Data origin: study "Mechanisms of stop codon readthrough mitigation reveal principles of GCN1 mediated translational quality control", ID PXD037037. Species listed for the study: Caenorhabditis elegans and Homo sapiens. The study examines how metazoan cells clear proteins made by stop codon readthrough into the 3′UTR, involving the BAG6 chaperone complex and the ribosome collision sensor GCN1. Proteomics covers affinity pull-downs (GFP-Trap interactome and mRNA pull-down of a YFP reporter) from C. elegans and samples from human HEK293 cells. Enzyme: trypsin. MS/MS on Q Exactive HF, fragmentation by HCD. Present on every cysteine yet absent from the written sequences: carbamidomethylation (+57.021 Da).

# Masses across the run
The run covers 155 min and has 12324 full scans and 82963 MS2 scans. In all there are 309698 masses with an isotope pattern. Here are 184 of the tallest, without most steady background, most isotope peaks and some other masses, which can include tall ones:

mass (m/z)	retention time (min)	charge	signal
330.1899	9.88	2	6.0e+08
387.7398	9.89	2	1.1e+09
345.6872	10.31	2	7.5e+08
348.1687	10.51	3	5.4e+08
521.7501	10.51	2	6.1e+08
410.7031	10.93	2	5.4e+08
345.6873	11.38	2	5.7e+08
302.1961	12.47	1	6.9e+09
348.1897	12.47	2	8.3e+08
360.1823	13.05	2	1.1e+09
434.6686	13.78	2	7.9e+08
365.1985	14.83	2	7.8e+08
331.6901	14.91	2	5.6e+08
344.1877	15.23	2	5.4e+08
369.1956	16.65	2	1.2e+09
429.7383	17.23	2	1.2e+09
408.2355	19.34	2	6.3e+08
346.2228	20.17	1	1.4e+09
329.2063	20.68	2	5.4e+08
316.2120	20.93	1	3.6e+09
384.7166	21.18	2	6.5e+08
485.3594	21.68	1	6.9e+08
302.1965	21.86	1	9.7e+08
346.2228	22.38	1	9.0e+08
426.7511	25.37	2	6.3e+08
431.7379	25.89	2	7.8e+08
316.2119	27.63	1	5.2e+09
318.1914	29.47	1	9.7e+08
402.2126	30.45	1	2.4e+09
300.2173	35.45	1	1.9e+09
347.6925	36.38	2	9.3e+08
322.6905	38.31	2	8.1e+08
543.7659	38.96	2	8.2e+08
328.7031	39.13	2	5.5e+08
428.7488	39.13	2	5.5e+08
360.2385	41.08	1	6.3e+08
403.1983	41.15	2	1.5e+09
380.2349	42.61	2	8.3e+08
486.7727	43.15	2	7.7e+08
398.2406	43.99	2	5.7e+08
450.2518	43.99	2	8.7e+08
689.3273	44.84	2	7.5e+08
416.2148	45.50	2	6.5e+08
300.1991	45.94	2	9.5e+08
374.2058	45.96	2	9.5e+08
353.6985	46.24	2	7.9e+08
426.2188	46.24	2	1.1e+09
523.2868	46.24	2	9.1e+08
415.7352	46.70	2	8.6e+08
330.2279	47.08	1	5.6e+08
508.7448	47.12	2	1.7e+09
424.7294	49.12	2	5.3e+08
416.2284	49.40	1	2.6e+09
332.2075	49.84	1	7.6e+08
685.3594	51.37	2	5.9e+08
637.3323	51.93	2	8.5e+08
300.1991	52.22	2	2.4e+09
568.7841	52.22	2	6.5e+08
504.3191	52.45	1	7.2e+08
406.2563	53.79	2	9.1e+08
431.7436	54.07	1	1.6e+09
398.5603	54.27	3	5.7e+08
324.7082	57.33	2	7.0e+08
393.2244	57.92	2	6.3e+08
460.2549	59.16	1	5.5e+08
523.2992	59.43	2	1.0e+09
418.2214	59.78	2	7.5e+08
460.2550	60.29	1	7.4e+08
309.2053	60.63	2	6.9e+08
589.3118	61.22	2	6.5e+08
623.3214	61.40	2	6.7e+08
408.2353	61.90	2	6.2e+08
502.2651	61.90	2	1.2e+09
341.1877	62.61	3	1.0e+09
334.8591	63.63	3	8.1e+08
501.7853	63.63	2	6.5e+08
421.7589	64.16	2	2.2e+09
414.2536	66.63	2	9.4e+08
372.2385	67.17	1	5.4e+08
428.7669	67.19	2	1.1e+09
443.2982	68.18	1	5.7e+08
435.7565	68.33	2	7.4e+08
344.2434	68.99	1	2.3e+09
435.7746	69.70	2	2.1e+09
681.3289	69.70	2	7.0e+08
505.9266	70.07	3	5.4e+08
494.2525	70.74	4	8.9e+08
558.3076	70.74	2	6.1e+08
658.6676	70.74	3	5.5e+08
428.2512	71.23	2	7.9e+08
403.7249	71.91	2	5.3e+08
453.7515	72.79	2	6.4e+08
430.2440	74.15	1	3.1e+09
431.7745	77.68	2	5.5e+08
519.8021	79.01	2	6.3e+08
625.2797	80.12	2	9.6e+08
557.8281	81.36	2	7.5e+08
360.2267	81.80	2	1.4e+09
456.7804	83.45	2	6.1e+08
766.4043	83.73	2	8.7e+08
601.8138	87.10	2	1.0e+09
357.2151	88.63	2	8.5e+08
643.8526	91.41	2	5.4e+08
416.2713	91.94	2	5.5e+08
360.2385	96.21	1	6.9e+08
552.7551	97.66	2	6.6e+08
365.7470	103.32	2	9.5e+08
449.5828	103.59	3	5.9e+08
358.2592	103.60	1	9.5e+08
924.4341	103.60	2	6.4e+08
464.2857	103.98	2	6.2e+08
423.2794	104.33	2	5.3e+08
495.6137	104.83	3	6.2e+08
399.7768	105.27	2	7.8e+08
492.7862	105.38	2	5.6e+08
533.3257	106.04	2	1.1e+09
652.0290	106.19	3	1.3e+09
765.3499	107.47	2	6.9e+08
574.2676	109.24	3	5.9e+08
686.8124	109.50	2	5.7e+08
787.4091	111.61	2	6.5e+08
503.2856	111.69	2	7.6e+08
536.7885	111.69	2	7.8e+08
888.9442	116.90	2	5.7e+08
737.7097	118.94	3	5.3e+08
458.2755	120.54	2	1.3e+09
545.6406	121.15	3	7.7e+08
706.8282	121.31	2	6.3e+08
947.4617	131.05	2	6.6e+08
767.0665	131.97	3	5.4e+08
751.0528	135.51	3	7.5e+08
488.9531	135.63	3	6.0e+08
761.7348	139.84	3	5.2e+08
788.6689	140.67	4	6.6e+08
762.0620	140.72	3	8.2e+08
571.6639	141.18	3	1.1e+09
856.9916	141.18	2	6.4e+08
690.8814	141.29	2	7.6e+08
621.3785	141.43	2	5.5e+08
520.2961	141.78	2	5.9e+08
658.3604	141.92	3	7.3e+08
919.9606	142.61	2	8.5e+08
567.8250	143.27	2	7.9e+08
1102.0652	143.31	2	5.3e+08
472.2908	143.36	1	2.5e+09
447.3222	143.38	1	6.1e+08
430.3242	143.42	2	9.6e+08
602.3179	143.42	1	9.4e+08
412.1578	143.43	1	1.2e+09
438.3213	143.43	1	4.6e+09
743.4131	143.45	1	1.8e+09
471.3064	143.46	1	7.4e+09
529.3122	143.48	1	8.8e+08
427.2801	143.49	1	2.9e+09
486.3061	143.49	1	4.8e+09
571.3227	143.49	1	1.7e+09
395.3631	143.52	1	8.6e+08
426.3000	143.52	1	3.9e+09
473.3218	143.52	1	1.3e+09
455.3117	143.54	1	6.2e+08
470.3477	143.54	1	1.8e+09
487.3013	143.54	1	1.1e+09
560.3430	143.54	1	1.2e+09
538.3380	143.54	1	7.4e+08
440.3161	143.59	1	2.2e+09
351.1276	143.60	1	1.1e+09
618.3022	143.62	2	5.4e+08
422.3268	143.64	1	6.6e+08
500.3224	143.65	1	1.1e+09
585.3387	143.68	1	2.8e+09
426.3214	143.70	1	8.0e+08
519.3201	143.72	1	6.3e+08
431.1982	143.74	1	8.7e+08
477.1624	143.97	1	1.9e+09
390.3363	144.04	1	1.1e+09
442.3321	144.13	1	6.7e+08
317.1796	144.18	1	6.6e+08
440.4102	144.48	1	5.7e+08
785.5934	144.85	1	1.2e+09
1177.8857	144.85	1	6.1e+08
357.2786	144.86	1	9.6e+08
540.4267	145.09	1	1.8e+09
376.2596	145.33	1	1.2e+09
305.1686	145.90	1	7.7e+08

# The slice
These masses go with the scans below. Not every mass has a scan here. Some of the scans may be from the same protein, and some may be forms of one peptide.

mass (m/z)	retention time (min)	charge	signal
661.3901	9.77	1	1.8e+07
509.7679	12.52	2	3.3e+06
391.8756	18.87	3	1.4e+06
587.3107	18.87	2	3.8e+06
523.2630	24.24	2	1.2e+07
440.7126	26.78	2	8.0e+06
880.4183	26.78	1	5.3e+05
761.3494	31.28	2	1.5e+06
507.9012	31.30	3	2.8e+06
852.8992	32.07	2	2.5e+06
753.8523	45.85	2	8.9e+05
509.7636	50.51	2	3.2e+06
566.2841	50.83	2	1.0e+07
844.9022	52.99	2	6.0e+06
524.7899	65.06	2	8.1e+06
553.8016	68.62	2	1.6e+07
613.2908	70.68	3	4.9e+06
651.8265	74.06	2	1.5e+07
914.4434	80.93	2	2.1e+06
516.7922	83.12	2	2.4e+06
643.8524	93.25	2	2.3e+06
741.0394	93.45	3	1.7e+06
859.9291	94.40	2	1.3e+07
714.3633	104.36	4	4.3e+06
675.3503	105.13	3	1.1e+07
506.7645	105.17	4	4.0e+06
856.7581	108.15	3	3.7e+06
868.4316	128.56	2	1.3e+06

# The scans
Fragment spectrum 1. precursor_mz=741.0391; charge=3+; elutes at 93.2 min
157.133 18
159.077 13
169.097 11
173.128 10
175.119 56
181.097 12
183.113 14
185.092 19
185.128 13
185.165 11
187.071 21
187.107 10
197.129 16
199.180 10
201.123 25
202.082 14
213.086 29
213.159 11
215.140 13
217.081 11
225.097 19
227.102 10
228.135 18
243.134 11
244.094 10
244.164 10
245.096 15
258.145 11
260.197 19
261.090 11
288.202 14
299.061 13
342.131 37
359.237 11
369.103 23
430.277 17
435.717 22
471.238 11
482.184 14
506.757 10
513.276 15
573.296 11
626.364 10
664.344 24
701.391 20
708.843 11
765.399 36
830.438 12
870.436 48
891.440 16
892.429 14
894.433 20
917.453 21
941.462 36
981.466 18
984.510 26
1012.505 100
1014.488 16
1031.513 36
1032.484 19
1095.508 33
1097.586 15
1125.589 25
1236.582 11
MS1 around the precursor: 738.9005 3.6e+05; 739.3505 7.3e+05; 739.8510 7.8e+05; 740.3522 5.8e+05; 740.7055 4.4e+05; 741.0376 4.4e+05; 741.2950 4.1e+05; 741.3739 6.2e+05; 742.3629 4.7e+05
Peptide call: LRQDLEDAAINSETSM(ox)AALR isolated at M+1
P(correct): 0.99
From: MYOsin heavy chain structural genes (myo-5, Q21000)
Peak assignments:
y1	175.119
y2	288.202
y3	359.237
y4	430.277
y6	664.344
y7	765.399
y8	894.433
y9	981.466
y10	1095.508
b4	513.276
b5	626.364
b7	870.436
b7++	435.717
b8	941.462
b8++	471.238
b9	1012.505
b9++	506.757
b10	1125.589
y7-CH4SO	701.391
y8-CH4SO	830.438
y10-CH4SO	1031.513
b19-H2O++	1014.488
a9	984.510
int AI-CO	157.133
int DA-CO	159.077
int AI	185.128
int DA	187.071
int NS	202.082
int LE-CO	215.140
int SE	217.081
int IN	228.135
int LE	243.134
int QD	244.094

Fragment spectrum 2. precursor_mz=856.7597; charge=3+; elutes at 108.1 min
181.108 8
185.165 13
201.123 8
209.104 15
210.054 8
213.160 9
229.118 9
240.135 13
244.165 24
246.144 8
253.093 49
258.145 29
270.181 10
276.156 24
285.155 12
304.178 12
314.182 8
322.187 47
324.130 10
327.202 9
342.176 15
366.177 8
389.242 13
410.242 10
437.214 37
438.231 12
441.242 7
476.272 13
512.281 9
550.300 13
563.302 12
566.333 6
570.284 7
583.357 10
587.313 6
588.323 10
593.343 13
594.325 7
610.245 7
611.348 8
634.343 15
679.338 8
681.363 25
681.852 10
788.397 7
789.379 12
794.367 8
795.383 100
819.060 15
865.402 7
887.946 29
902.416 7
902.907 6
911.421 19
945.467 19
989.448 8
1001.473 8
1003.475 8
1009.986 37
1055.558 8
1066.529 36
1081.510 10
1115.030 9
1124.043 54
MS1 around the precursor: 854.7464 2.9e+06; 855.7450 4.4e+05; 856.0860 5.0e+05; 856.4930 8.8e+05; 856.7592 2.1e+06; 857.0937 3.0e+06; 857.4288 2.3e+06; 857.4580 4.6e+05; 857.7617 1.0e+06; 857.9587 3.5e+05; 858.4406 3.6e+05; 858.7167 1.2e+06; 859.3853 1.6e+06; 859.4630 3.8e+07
Peptide call: LAHDLEDAQVDADRANSIASSLEK
P(correct): 0.99
From: MYOsin heavy chain structural genes (myo-5, Q21000)
Peak assignments:
y2	276.156
y3	389.242
y4	476.272
y5	563.302
y6	634.343
y11++	588.323
y13++	681.363
y15++	788.397
y17++	887.946
y18++	945.467
y19++	1009.986
y20++	1066.529
y21++	1124.043
y22+++	795.383
y23+++	819.060
b3	322.187
b4	437.214
b5	550.300
b6	679.338
b7	794.367
b8	865.402
b17++	911.421
b19++	1003.475
y2-H2O	258.145
y19-NH3++	1001.473
y21-H2O++	1115.030
b3-H2O	304.178
b17-H2O++	902.416
b17-NH3++	902.907
b21-H2O++	1081.510
int AH-CO	181.108
int SI	201.123
int AH	209.104
int DL	229.118
int HD	253.093
int AHD	324.130
int HDL	366.177

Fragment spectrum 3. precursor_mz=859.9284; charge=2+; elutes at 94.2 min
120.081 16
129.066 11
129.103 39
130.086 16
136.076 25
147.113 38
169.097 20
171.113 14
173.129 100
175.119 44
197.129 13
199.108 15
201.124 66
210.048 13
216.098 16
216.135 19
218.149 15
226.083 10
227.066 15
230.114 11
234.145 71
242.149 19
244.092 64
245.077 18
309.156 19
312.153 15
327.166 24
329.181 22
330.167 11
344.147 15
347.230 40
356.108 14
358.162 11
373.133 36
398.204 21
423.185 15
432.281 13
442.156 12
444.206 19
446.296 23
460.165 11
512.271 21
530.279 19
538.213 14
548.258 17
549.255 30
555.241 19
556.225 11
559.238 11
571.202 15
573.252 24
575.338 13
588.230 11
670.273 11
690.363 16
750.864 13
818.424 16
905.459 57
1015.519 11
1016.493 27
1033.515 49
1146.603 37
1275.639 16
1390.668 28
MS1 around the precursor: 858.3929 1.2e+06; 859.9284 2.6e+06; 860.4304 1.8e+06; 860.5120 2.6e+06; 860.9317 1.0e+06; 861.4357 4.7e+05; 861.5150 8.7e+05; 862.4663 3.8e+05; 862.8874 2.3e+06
Peptide call: SLQDEIQSQDEVISK
P(correct): 0.99
From: MYOsin heavy chain structural genes (myo-5, Q21000)
Peak assignments:
y1	147.113
y2	234.145
y3	347.230
y4	446.296
y5	575.338
y6	690.363
y7	818.424
y8	905.459
y9	1033.515
y10	1146.603
y11	1275.639
y12	1390.668
b2	201.124
b3	329.181
b4	444.206
b5	573.252
y1-H2O	129.103
y1-NH3	130.086
y2-H2O	216.135
y9-NH3	1016.493
y13-H2O++	750.864
b3-NH3	312.153
b5-H2O	555.241
b5-NH3	556.225
a2	173.129
int QS	216.098
int DE-H2O	227.066
int LQ	242.149
int QD	244.092
int DE	245.077
int DEV	344.147
int DEI	358.162
int QDE	373.133
int SQDE	460.165

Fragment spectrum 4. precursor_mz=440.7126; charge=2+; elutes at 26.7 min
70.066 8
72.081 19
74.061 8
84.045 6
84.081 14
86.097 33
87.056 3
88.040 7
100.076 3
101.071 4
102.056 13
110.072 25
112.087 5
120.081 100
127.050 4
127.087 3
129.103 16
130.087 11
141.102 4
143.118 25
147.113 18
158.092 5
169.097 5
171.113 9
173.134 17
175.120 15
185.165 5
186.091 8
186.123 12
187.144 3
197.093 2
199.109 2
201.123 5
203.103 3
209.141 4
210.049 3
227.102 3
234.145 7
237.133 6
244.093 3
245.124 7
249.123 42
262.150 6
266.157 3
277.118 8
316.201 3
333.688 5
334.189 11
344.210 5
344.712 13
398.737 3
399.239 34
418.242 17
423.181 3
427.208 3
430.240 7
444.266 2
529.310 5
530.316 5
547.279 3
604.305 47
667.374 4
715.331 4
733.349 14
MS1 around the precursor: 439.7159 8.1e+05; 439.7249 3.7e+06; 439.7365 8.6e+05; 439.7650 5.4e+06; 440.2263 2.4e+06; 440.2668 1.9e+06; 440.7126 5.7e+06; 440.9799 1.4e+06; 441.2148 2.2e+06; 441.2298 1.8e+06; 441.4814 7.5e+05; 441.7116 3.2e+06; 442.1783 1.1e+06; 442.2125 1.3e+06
Peptide call: FEGEGVSR
P(correct): 0.99
From: MYOsin heavy chain structural genes (myo-5, Q21000)
Peak assignments:
y1	175.120
y2	262.150
y4	418.242
y5	547.279
y6	604.305
y7	733.349
b2	277.118
y1-NH3	158.092
y2-NH3	245.124
y7-H2O	715.331
a2	249.123
int GEG	244.093
V immonium	72.081
E-H2O immonium	84.045
E immonium	102.056
R-NH3 immonium	112.087
F immonium	120.081

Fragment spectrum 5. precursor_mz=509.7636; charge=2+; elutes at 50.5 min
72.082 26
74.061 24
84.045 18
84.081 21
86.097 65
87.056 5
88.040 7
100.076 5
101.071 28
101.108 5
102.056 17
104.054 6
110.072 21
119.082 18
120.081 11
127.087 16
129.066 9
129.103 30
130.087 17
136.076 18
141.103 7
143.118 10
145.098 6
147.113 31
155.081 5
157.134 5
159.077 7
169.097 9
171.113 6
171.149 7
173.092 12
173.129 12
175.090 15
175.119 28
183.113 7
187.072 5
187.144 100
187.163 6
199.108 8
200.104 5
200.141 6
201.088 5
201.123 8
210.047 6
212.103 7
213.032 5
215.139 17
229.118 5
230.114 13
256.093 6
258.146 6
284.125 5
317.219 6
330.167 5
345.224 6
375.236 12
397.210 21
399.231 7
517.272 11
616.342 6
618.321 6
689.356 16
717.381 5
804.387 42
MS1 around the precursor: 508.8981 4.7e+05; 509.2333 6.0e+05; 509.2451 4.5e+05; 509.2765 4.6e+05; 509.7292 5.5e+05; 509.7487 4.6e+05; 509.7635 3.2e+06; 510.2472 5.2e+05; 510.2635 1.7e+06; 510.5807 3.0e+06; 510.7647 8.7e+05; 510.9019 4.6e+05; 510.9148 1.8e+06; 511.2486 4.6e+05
Peptide call: TLDAQDLSR
P(correct): 0.99
From: MYOsin heavy chain structural genes (myo-5, Q21000)
Peak assignments:
y1	175.119
y3	375.236
y5	618.321
y6	689.356
y7	804.387
b2	215.139
b3	330.167
a1	74.061
a2	187.144
Q-NH3 immonium	84.045
L/I immonium	86.097
D immonium	88.040
Q immonium	101.071

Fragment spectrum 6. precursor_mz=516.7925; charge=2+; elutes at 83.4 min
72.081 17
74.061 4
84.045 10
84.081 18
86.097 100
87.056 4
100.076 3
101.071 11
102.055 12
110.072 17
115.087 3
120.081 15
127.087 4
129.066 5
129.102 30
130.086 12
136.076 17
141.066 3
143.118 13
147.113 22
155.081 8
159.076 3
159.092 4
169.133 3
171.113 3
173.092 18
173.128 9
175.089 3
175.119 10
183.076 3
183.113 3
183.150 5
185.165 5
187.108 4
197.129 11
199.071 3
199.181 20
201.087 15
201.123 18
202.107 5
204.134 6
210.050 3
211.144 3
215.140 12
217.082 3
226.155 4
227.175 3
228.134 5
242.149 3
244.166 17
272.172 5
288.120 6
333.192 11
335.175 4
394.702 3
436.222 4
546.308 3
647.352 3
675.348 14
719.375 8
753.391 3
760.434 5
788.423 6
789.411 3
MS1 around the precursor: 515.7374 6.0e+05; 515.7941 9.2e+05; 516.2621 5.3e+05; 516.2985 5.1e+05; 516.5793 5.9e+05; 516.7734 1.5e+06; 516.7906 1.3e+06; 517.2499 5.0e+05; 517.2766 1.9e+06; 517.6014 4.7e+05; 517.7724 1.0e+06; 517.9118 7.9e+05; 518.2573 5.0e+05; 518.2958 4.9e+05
Peptide call: LIQELTMGK
P(correct): 0.98
From: MYOsin heavy chain structural genes (myo-5, Q21000)
Peak assignments:
y1	147.113
y2	204.134
y3	335.175
y4	436.222
b2	227.175
y1-H2O	129.102
y1-NH3	130.086
y2-NH3	187.108
y7-H2O++	394.702
a2	199.181
T immonium	74.061
E-H2O immonium	84.045
K-NH3 immonium	84.081
L/I immonium	86.097
Q immonium	101.071
E immonium	102.055

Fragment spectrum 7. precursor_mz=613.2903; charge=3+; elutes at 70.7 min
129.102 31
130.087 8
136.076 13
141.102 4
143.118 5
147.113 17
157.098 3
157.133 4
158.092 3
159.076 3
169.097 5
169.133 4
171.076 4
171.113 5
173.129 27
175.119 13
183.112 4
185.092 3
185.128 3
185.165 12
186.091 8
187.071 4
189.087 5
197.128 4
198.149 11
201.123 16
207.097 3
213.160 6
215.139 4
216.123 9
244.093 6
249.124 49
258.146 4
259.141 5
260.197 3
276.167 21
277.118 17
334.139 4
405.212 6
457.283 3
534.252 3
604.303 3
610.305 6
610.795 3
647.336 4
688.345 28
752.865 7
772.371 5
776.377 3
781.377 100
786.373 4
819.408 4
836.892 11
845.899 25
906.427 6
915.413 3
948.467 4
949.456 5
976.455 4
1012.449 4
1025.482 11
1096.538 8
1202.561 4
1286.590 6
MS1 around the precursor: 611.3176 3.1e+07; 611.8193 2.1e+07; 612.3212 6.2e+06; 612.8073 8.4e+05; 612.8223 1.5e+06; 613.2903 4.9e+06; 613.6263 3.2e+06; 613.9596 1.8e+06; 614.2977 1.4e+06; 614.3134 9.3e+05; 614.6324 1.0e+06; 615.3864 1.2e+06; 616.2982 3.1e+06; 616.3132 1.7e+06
Peptide call: FEGEGVSRAEELEETR
P(correct): 0.99
From: MYOsin heavy chain structural genes (myo-5, Q21000)
Peak assignments:
y1	175.119
y2	276.167
y3	405.212
y4	534.252
y5	647.336
y6	776.377
y8	976.455
y10++	610.305
y12++	688.345
y13++	752.865
y14++	781.377
y15++	845.899
b2	277.118
b3	334.139
y1-NH3	158.092
y2-NH3	259.141
y10-NH3	1202.561
y14-H2O++	772.371
y15-H2O++	836.892
a2	249.124
int GV-CO	129.102
int GV	157.098
int EG-CO	159.076
int EG	187.071
int GEG	244.093

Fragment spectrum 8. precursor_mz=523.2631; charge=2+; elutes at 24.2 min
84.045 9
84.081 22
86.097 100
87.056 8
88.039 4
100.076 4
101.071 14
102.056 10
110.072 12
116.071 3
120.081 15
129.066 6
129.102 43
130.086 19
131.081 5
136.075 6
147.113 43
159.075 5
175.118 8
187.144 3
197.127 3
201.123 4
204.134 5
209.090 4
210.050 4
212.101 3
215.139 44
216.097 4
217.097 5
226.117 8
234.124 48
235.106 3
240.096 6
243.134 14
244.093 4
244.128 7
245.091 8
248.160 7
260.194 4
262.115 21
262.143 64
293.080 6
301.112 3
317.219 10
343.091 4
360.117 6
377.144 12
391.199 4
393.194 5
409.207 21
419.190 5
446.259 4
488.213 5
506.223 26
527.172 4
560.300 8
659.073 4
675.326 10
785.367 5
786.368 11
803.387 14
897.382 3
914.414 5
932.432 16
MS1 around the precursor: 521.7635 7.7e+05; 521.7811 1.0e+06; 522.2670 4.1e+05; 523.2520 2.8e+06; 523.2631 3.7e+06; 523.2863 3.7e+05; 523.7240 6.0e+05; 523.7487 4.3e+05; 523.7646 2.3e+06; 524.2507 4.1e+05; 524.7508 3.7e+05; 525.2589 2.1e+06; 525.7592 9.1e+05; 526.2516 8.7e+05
Peptide call: IEQDNEGLK
P(correct): 0.99
From: MYOsin heavy chain structural genes (myo-5, Q21000)
Peak assignments:
y1	147.113
y2	260.194
y3	317.219
y4	446.259
y5	560.300
y6	675.326
y7	803.387
y8	932.432
b2	243.134
y1-H2O	129.102
y1-NH3	130.086
y7-H2O	785.367
y7-NH3	786.368
y7-H2O++	393.194
y8-H2O	914.414
a2	215.139
int NEG	301.112
E-H2O immonium	84.045
K-NH3 immonium	84.081
L/I immonium	86.097
N immonium	87.056
D immonium	88.039
Q immonium	101.071
E immonium	102.056

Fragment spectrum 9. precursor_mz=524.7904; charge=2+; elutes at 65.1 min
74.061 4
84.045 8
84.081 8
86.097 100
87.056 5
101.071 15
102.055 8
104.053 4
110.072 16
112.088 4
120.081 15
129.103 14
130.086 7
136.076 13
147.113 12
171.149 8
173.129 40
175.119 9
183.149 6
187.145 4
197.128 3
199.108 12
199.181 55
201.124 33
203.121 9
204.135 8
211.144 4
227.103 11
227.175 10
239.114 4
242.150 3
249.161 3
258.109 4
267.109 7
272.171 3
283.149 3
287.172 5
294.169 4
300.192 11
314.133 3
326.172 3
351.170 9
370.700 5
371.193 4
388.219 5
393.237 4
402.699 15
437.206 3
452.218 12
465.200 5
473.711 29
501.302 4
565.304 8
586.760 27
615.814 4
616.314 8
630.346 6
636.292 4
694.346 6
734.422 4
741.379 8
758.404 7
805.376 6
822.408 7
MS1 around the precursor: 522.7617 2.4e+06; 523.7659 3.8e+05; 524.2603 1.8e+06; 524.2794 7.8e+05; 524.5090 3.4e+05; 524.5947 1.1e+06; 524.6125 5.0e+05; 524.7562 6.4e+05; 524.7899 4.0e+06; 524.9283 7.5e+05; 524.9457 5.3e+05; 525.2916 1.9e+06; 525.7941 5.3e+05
Compared with scan 6, this peptide measures about 16.00 Da heavier. Shared peaks include that scan's b2, y1 and y2. Shifted by that mass: scan 6's y3 to 351.170, y4 to 452.218.
Peptide call: LIQELTM(ox)GK
P(correct): 0.99
From: MYOsin heavy chain structural genes (myo-5, Q21000)
Peak assignments:
y1	147.113
y2	204.135
y3	351.170
y4	452.218
y5	565.304
y5++	283.149
y6	694.346
y7	822.408
b2	227.175
y1-H2O	129.103
y1-NH3	130.086
y3-CH4SO	287.172
y4-CH4SO	388.219
y5-CH4SO	501.302
y6-CH4SO	630.346
y7-CH4SO	758.404
y7-NH3	805.376
y7-H2O++	402.699
a2	199.181
int IQE	371.193
T immonium	74.061
E-H2O immonium	84.045
K-NH3 immonium	84.081
L/I immonium	86.097
Q immonium	101.071
E immonium	102.055
M immonium	104.053

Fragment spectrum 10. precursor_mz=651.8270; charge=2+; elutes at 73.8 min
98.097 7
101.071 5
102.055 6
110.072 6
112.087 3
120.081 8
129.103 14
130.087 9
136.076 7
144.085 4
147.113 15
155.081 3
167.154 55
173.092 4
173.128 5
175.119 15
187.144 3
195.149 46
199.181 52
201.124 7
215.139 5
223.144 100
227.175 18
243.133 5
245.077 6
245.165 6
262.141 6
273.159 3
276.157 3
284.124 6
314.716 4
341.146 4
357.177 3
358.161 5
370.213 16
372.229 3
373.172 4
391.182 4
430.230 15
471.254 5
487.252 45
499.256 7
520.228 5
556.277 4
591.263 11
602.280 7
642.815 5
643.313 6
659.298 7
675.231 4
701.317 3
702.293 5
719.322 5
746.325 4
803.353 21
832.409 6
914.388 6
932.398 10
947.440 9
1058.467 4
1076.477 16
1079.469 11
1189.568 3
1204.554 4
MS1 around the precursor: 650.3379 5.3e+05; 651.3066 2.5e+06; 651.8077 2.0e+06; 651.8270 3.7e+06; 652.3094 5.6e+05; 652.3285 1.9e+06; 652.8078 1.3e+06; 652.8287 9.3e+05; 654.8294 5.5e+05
Peptide call: LLEDIQAEEDK
P(correct): 0.99
From: MYOsin heavy chain structural genes (myo-5, Q21000)
Peak assignments:
y1	147.113
y2	262.141
y3	391.182
y4	520.228
y5	591.263
y6	719.322
y7	832.409
y8	947.440
y9	1076.477
y10	1189.568
b2	227.175
b4	471.254
y1-H2O	129.103
y1-NH3	130.087
y3-H2O	373.172
y6-H2O	701.317
y6-NH3	702.293
y9-H2O	1058.467
a2	199.181
p-H2O++	642.815
p-NH3++	643.313
int DIQ	357.177
int LED	358.161
Q immonium	101.071
E immonium	102.055

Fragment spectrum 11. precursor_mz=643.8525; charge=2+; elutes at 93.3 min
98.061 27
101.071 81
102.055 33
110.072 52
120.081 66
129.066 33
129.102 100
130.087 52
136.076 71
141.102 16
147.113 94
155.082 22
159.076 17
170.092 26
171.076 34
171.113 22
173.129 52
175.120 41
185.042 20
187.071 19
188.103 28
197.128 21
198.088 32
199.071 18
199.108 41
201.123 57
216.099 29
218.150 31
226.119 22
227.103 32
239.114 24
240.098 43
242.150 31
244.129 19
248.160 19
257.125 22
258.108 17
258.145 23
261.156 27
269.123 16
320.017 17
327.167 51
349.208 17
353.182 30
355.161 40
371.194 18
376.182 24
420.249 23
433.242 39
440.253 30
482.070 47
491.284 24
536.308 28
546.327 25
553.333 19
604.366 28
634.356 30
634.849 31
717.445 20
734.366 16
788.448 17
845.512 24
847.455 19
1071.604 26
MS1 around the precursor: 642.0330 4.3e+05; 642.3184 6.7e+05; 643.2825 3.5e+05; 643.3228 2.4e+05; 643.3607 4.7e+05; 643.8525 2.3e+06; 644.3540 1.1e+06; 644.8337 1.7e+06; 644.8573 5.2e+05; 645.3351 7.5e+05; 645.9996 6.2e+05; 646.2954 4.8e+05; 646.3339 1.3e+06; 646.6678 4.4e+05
Peptide call: QSPEQLLAATTK
P(correct): 0.99
From: MYOsin heavy chain structural genes (myo-5, Q21000)
Peak assignments:
y1	147.113
y2	248.160
y3	349.208
y4	420.249
y5	491.284
y6	604.366
y7	717.445
y8	845.512
y10	1071.604
y10++	536.308
b2	216.099
y1-H2O	129.102
y1-NH3	130.087
b2-H2O	198.088
b2-NH3	199.071
a1	101.071
a2	188.103
p-H2O++	634.849
int AAT-H2O	226.119
int AAT	244.129
int EQL-H2O	353.182
int PEQ	355.161
int EQL	371.194
E immonium	102.055

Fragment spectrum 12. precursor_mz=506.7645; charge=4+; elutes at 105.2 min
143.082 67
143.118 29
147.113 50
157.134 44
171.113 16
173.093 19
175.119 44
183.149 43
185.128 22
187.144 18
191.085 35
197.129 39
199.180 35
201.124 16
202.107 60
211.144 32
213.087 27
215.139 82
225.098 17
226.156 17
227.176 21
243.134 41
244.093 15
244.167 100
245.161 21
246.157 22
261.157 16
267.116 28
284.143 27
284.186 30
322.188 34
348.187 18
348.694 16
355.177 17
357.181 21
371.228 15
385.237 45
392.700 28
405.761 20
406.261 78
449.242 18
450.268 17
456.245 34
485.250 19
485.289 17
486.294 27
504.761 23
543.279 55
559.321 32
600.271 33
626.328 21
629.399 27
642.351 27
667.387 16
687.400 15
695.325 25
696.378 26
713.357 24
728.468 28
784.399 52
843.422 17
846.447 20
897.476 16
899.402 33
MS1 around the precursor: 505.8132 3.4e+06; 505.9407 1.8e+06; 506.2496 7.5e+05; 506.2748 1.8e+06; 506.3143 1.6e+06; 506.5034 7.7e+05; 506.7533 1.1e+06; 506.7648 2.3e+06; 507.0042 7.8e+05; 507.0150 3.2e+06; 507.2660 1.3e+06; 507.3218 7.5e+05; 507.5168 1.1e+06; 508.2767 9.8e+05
Peptide call: KLEGDVNELEIALDHSNK
P(correct): 0.99
From: MYOsin heavy chain structural genes (myo-5, Q21000)
Peak assignments:
y1	147.113
y2	261.157
y3	348.187
y4	485.250
y5	600.271
y6	713.357
y6++	357.181
y7	784.399
y7++	392.700
y8	897.476
y8++	449.242
b3	371.228
b5	543.279
b6	642.351
y9-H2O++	504.761
int VNEL	456.245

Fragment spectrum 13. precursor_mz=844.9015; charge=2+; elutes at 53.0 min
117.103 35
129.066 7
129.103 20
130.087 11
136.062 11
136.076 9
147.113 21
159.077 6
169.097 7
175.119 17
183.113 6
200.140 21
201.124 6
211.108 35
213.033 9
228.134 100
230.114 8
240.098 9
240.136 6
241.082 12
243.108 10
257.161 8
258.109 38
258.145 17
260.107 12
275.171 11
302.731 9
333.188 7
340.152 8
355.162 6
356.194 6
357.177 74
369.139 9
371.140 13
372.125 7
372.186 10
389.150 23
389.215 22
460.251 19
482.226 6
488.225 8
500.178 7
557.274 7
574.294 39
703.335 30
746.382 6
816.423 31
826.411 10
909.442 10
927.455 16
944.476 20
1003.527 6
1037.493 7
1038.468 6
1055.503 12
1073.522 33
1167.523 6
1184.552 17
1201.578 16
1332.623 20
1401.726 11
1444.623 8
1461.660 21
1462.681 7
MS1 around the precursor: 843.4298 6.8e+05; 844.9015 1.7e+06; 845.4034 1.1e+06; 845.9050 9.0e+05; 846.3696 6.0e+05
Peptide call: VQEMQEQLENANQK
P(correct): 0.99
From: MYOsin heavy chain structural genes (myo-5, Q21000)
Peak assignments:
y1	147.113
y2	275.171
y3	389.215
y4	460.251
y5	574.294
y6	703.335
y7	816.423
y8	944.476
y9	1073.522
y10	1201.578
y11	1332.623
y12	1461.660
b2	228.134
b3	357.177
b4	488.225
y1-H2O	129.103
y1-NH3	130.087
y2-H2O	257.161
y2-NH3	258.145
y3-NH3	372.186
y5-NH3	557.274
y8-NH3	927.455
y9-H2O	1055.503
y10-NH3	1184.552
y12-NH3	1444.623
b2-NH3	211.108
b3-NH3	340.152
a2	200.140
int QE-CO	230.114
int QE-H2O	240.098
int NQ	243.108
int QE	258.109
int MQ	260.107
int QEM-H2O	371.140
int QEM	389.150

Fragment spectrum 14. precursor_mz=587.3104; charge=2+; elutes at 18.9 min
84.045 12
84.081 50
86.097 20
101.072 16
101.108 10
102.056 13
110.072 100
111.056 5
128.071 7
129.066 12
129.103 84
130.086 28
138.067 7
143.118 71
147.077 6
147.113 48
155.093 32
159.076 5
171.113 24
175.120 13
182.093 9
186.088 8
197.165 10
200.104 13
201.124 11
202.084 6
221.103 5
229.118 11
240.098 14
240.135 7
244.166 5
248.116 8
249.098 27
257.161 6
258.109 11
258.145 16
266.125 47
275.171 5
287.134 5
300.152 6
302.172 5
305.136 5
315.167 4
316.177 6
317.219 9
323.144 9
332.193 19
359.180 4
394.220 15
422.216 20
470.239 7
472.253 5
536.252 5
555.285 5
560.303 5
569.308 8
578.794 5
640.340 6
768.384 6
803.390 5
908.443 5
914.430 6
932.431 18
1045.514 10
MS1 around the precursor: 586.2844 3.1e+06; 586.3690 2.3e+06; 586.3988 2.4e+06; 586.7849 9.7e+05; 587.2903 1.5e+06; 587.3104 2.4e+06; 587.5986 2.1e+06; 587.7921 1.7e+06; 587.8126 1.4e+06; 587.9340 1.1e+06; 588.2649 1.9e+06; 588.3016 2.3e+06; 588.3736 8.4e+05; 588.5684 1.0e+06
Against scan 8, this peptide measures about 128.09 Da heavier. Shared peaks include scan 8's y1, y3, y5, y7 and y8.
Peptide call: KIEQDNEGLK
P(correct): 0.99
From: MYOsin heavy chain structural genes (myo-5, Q21000)
Peak assignments:
y1	147.113
y3	317.219
y5	560.303
y7	803.390
y8	932.431
y9	1045.514
b8	914.430
y1-H2O	129.103
y1-NH3	130.086
a1	101.108
p-NH3++	578.794
E-H2O immonium	84.045
K-NH3 immonium	84.081
L/I immonium	86.097
Q immonium	101.072
E immonium	102.056

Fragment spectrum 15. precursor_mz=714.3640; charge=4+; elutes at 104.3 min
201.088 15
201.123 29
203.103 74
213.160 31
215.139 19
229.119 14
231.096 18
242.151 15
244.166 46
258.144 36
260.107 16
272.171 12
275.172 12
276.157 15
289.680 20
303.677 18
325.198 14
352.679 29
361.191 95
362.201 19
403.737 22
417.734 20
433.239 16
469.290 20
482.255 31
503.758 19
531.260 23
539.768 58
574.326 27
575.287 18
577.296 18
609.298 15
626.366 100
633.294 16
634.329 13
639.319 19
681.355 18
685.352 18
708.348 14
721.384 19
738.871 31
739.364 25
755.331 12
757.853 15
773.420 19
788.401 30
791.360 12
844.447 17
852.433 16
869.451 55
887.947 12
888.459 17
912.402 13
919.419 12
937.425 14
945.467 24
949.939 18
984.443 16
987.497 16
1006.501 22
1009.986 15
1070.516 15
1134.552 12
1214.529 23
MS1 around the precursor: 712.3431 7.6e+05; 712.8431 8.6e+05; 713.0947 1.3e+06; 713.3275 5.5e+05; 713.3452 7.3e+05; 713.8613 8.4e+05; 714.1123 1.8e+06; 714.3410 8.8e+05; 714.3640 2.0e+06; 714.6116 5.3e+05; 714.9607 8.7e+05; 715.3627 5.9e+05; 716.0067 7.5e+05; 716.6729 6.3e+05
Peptide call: QRLAHDLEDAQVDADRANSIASSLEK isolated at M+2
P(correct): 0.99
From: MYOsin heavy chain structural genes (myo-5, Q21000)
Peak assignments:
y2	276.157
y13++	681.355
y14++	738.871
y15++	788.401
y16++	852.433
y17++	887.947
y18++	945.467
b4	469.290
b5++	303.677
b6++	361.191
b7++	417.734
b8++	482.255
b9++	539.768
b10++	575.287
b11++	639.319
b18++	1009.986
y2-H2O	258.144
b6-NH3++	352.679
b9-NH3++	531.260

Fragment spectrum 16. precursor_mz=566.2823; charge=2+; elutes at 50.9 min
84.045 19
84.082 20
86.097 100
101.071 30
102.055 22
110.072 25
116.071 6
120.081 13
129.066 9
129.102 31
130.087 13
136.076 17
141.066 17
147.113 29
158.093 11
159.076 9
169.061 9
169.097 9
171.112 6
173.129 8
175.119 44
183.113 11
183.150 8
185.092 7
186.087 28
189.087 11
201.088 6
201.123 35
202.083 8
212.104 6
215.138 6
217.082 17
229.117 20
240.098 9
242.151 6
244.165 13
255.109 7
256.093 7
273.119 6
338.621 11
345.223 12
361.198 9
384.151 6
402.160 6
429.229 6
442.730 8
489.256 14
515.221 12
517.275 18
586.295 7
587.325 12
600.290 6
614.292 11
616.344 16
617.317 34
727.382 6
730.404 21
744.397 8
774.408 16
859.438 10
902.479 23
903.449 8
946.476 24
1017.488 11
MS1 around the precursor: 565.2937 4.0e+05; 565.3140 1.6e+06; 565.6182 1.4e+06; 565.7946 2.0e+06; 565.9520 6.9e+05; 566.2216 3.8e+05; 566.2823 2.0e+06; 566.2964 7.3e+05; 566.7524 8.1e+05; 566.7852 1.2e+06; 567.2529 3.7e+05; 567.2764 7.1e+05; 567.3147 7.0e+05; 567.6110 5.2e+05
Peptide call: ANSEIQQWR
P(correct): 0.99
From: MYOsin heavy chain structural genes (myo-5, Q21000)
Peak assignments:
y1	175.119
y2	361.198
y3	489.256
y4	617.317
y5	730.404
y6	859.438
y7	946.476
b2	186.087
b3	273.119
b4	402.160
y4-NH3	600.290
b2-NH3	169.061
b3-H2O	255.109
b3-NH3	256.093
b4-H2O	384.151
a2	158.093
E-H2O immonium	84.045
L/I immonium	86.097
Q immonium	101.071
E immonium	102.055
Probable second peptide in the scan: IDGTQVGDVAR [z=2] - b2 229.117, y3 345.223, y5 517.275, y6 616.344, y7 744.397

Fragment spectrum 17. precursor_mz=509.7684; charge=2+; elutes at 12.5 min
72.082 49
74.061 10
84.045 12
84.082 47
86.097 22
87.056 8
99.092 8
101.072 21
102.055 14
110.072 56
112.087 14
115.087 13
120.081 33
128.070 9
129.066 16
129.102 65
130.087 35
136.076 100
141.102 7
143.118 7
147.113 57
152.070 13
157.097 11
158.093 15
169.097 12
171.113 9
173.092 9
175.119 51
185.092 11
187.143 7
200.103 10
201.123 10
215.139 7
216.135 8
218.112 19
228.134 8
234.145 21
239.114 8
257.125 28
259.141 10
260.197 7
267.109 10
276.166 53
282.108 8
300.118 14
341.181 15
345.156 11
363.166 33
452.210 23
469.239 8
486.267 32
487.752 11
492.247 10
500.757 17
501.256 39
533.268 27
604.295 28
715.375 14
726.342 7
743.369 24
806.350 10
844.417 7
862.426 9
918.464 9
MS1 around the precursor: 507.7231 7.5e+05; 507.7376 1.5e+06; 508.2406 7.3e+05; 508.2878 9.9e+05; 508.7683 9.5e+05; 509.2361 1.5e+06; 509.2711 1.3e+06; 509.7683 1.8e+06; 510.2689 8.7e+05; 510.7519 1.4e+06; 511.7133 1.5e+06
Peptide call: RTLDQETR
P(correct): 0.95
From: MYOsin heavy chain structural genes (myo-5, Q21000)
Peak assignments:
y1	175.119
y2	276.166
y4	533.268
y7	862.426
b4	486.267
b6	743.369
b7	844.417
y1-NH3	158.093
y2-NH3	259.141
b4-NH3	469.239
b6-NH3	726.342
a6	715.375
p-NH3++	501.256
T immonium	74.061
E-H2O immonium	84.045
L/I immonium	86.097
Q immonium	101.072
E immonium	102.055
R-NH3 immonium	112.087

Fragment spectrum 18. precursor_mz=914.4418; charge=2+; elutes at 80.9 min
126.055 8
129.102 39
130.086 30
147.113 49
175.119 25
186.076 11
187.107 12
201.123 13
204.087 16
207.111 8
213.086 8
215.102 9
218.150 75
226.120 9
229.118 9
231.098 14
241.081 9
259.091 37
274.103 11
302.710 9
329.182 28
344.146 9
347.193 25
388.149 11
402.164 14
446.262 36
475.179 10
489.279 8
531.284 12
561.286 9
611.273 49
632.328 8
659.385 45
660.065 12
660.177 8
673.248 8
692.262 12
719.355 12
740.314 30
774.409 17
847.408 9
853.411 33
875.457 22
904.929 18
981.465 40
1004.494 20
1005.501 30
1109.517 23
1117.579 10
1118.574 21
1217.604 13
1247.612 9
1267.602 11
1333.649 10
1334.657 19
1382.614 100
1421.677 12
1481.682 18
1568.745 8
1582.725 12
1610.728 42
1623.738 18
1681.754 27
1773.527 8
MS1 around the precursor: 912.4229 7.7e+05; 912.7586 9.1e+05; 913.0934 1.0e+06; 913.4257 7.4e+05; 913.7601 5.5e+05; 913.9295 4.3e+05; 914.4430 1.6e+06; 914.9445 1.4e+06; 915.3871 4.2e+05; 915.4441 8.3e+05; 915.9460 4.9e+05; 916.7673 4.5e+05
Peptide call: (pyro)-QREVDELQQSADVEAK
P(correct): 0.98
From: MYOsin heavy chain structural genes (myo-5, Q21000)
Peak assignments:
y1	147.113
y2	218.150
y3	347.193
y4	446.262
y5	561.286
y6	632.328
y7	719.355
y8	847.408
y11	1217.604
b5	611.273
b6	740.314
b7	853.411
b8	981.465
b9	1109.517
b11	1267.602
b12	1382.614
b13	1481.682
b14	1610.728
b15	1681.754
y1-H2O	129.102
y1-NH3	130.086
y2-NH3	201.123
y3-H2O	329.182
a14	1582.725
int VD-CO	187.107
int VD	215.102
int EV	229.118
int SAD	274.103
int EVD	344.146
int QSAD	402.164

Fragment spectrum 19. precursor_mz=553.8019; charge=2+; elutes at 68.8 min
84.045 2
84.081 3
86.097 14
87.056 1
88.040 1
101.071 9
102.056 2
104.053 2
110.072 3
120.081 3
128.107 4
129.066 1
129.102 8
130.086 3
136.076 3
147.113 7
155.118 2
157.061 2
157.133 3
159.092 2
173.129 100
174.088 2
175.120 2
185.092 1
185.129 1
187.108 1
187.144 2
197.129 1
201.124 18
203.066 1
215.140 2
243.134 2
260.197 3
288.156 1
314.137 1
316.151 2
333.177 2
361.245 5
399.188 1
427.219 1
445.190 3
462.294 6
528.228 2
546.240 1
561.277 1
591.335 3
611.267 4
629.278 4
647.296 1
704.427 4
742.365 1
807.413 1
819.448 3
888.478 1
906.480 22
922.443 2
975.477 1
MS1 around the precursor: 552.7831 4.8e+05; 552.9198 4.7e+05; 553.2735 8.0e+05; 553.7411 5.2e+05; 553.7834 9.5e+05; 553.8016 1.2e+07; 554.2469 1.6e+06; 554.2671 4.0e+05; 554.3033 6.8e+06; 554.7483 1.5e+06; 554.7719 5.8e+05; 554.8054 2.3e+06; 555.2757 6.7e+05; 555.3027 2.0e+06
Peptide call: TVSDLETTIK
P(correct): 0.99
From: MYOsin heavy chain structural genes (myo-5, Q21000)
Peak assignments:
y1	147.113
y2	260.197
y3	361.245
y4	462.294
y5	591.335
y6	704.427
y7	819.448
y8	906.480
b2	201.124
b3	288.156
y1-H2O	129.102
y1-NH3	130.086
a2	173.129
int VS	187.108
int TI-CO	187.144
int TI-H2O	197.129
int SD	203.066
int TI	215.140
int LE	243.134
int SDL	316.151
int SDLE	445.190
E-H2O immonium	84.045
K-NH3 immonium	84.081
L/I immonium	86.097
D immonium	88.040
E immonium	102.056

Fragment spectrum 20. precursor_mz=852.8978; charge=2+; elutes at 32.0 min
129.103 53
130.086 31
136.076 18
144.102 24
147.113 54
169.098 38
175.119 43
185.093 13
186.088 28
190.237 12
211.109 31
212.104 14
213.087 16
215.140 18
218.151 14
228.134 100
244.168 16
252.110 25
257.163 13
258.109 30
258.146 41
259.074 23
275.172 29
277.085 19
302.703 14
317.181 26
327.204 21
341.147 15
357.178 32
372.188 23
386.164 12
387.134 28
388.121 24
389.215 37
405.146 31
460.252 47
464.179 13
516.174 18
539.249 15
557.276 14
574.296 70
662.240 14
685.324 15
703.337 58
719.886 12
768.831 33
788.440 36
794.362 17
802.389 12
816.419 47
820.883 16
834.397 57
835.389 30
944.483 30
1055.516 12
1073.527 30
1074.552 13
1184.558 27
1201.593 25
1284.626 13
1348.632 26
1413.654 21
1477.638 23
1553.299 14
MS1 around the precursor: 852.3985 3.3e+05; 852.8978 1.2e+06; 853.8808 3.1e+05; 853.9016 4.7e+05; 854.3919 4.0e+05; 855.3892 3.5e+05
Compared with scan 13, this peptide measures about 15.99 Da heavier. Recurring here: scan 13's y3, y4, y5, y6, y7, y8, y9 and y10. Shifted by that mass: scan 13's y11 to 1348.632.
Peptide call: VQEM(ox)QEQLENANQK
P(correct): 0.99
From: MYOsin heavy chain structural genes (myo-5, Q21000)
Peak assignments:
y1	147.113
y2	275.172
y3	389.215
y4	460.252
y5	574.296
y6	703.337
y7	816.419
y8	944.483
y9	1073.527
y10	1201.593
y11	1348.632
b2	228.134
b3	357.178
y1-H2O	129.103
y1-NH3	130.086
y2-H2O	257.163
y2-NH3	258.146
y3-NH3	372.188
y5-NH3	557.276
y6-H2O	685.324
y9-H2O	1055.516
y10-NH3	1184.558
y11-CH4SO	1284.626
y12-CH4SO	1413.654
y13-H2O++	794.362
b2-NH3	211.109
int NA	186.088
int QE	258.109
int EM(ox)-H2O	259.074
int EM(ox)	277.085
int QEM(ox)-H2O	387.134
int QEM(ox)	405.146

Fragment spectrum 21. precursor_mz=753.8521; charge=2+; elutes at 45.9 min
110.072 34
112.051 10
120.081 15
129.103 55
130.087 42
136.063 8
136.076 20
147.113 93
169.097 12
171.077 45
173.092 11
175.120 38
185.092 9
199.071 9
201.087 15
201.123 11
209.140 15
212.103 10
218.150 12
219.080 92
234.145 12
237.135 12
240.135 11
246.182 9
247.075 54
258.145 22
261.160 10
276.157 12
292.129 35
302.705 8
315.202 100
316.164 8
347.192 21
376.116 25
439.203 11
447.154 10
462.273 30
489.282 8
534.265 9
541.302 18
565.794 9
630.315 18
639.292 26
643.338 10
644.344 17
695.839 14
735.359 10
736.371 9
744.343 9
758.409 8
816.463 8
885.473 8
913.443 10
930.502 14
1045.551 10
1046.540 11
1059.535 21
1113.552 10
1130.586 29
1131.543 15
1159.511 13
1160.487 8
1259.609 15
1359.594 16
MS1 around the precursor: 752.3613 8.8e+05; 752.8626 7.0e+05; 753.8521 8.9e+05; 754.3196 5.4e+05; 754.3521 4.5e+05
Peptide call: DMEAENARLEAEK isolated at M+1
P(correct): 0.99
From: MYOsin heavy chain structural genes (myo-5, Q21000)
Peak assignments:
y1	147.113
y2	276.157
y3	347.192
y7	816.463
y8	930.502
y9	1059.535
y10	1130.586
y10++	565.794
y11	1259.609
y11++	630.315
y12++	695.839
b2	247.075
b3	376.116
b4	447.154
b10	1159.511
b12	1359.594
y1-H2O	129.103
y1-NH3	130.087
y2-H2O	258.145
y10-NH3	1113.552
a2	219.080
p-H2O++	744.343
int EA-CO	173.092
int EA	201.087

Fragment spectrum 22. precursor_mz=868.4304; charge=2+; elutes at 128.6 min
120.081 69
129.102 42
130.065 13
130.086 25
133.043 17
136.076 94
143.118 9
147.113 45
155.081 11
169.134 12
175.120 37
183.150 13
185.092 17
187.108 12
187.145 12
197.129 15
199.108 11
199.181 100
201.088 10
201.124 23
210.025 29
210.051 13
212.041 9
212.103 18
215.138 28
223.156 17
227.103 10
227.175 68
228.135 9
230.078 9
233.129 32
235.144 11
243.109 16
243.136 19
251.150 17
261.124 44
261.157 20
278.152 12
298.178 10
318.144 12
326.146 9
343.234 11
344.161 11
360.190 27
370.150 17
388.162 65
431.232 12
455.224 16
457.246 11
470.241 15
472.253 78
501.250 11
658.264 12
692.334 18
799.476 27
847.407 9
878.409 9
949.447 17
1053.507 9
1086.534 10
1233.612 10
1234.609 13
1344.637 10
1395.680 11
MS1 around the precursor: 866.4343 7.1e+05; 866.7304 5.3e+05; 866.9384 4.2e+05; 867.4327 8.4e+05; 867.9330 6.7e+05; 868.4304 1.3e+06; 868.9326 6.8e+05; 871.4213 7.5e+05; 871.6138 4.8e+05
Peptide call: SYHIFYQ(deam)IYSDAVK isolated at M+1
P(correct): 0.15
Also possible: SYHIFYQIYSDAVK isolated at M+2 (0.10)
The 1 Da shift has two readings: isotope or deamidation.
From: MYOsin heavy chain structural genes (myo-5, Q21000), if the peptide is right
Peak assignments, taking the likeliest candidate:
y1	147.113
y10	1234.609
b3	388.162
b4	501.250
b8	1053.507
y1-H2O	129.102
y1-NH3	130.086
b3-H2O	370.150
F immonium	120.081
Y immonium	136.076

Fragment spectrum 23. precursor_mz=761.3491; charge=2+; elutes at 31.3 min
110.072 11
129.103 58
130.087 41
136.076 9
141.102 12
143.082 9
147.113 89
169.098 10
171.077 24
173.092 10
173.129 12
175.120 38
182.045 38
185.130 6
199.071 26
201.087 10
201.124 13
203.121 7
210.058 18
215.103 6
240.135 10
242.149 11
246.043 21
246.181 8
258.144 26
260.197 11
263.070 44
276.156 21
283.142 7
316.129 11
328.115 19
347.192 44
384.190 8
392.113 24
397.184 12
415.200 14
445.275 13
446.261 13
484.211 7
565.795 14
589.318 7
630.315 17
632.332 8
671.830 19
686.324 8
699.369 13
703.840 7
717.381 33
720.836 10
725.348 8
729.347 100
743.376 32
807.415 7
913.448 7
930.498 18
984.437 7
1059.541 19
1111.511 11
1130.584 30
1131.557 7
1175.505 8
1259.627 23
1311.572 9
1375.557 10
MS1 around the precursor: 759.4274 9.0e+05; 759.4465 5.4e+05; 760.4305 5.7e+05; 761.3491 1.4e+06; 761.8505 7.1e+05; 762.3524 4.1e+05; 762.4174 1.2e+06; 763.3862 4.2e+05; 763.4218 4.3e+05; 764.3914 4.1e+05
Peptide call: DM(ox)EAENARLEAEK
P(correct): 0.99
From: MYOsin heavy chain structural genes (myo-5, Q21000)
Peak assignments:
y1	147.113
y2	276.156
y3	347.192
y5	589.318
y8	930.498
y9	1059.541
y10	1130.584
y10++	565.795
y11	1259.627
y11++	630.315
y12++	703.840
b2	263.070
b3	392.113
b10	1175.505
y1-H2O	129.103
y1-NH3	130.087
y2-H2O	258.144
y12-CH4SO++	671.830
b2-CH4SO	199.071
b3-CH4SO	328.115
p-CH4SO++	729.347

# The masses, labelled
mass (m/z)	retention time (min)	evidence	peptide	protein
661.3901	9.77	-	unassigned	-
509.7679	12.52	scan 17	RTLDQETR	myo-5
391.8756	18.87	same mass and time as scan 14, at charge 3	KIEQDNEGLK	myo-5
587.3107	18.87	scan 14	KIEQDNEGLK	myo-5
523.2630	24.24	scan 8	IEQDNEGLK	myo-5
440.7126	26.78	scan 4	FEGEGVSR	myo-5
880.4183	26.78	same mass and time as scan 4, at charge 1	FEGEGVSR	myo-5
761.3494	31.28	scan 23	DM(ox)EAENARLEAEK	myo-5
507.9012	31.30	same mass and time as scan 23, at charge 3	DM(ox)EAENARLEAEK	myo-5
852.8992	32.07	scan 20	VQEM(ox)QEQLENANQK	myo-5
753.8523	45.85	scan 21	DMEAENARLEAEK isolated at M+1	myo-5
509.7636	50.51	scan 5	TLDAQDLSR	myo-5
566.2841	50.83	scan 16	ANSEIQQWR	myo-5
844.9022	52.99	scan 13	VQEMQEQLENANQK	myo-5
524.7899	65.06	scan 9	LIQELTM(ox)GK	myo-5
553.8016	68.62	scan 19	TVSDLETTIK	myo-5
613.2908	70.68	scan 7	FEGEGVSRAEELEETR	myo-5
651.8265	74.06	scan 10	LLEDIQAEEDK	myo-5
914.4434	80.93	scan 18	(pyro)-QREVDELQQSADVEAK	myo-5
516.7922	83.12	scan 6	LIQELTMGK	myo-5
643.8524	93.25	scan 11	QSPEQLLAATTK	myo-5
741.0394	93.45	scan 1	LRQDLEDAAINSETSM(ox)AALR isolated at M+1	myo-5
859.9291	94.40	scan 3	SLQDEIQSQDEVISK	myo-5
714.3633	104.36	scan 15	QRLAHDLEDAQVDADRANSIASSLEK isolated at M+2	myo-5
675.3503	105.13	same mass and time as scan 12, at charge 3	KLEGDVNELEIALDHSNK	myo-5
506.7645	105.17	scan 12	KLEGDVNELEIALDHSNK	myo-5
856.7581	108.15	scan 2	LAHDLEDAQVDADRANSIASSLEK	myo-5
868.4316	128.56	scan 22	SYHIFYQ(deam)IYSDAVK isolated at M+1 (only a guess)	myo-5, if the peptide is right

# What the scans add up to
- Scans 1, 2, 3, 4, 5, 6, 7, 8, 9, 10, 11, 12, 13, 14, 15, 16, 17, 18, 19, 20, 21 and 23: 19 peptides of MYOsin heavy chain structural genes (myo-5, Q21000). These scans cover residues 14-25, 444-452, 882-894, 952-961, 963-972, 987-1001, 1016-1026, 1184-1203, 1235-1250, 1279-1287, 1327-1334, 1374-1382, 1385-1400, 1407-1420, 1429-1454 and 1627-1644 of its 1974 residues. Scan 22 may belong here too.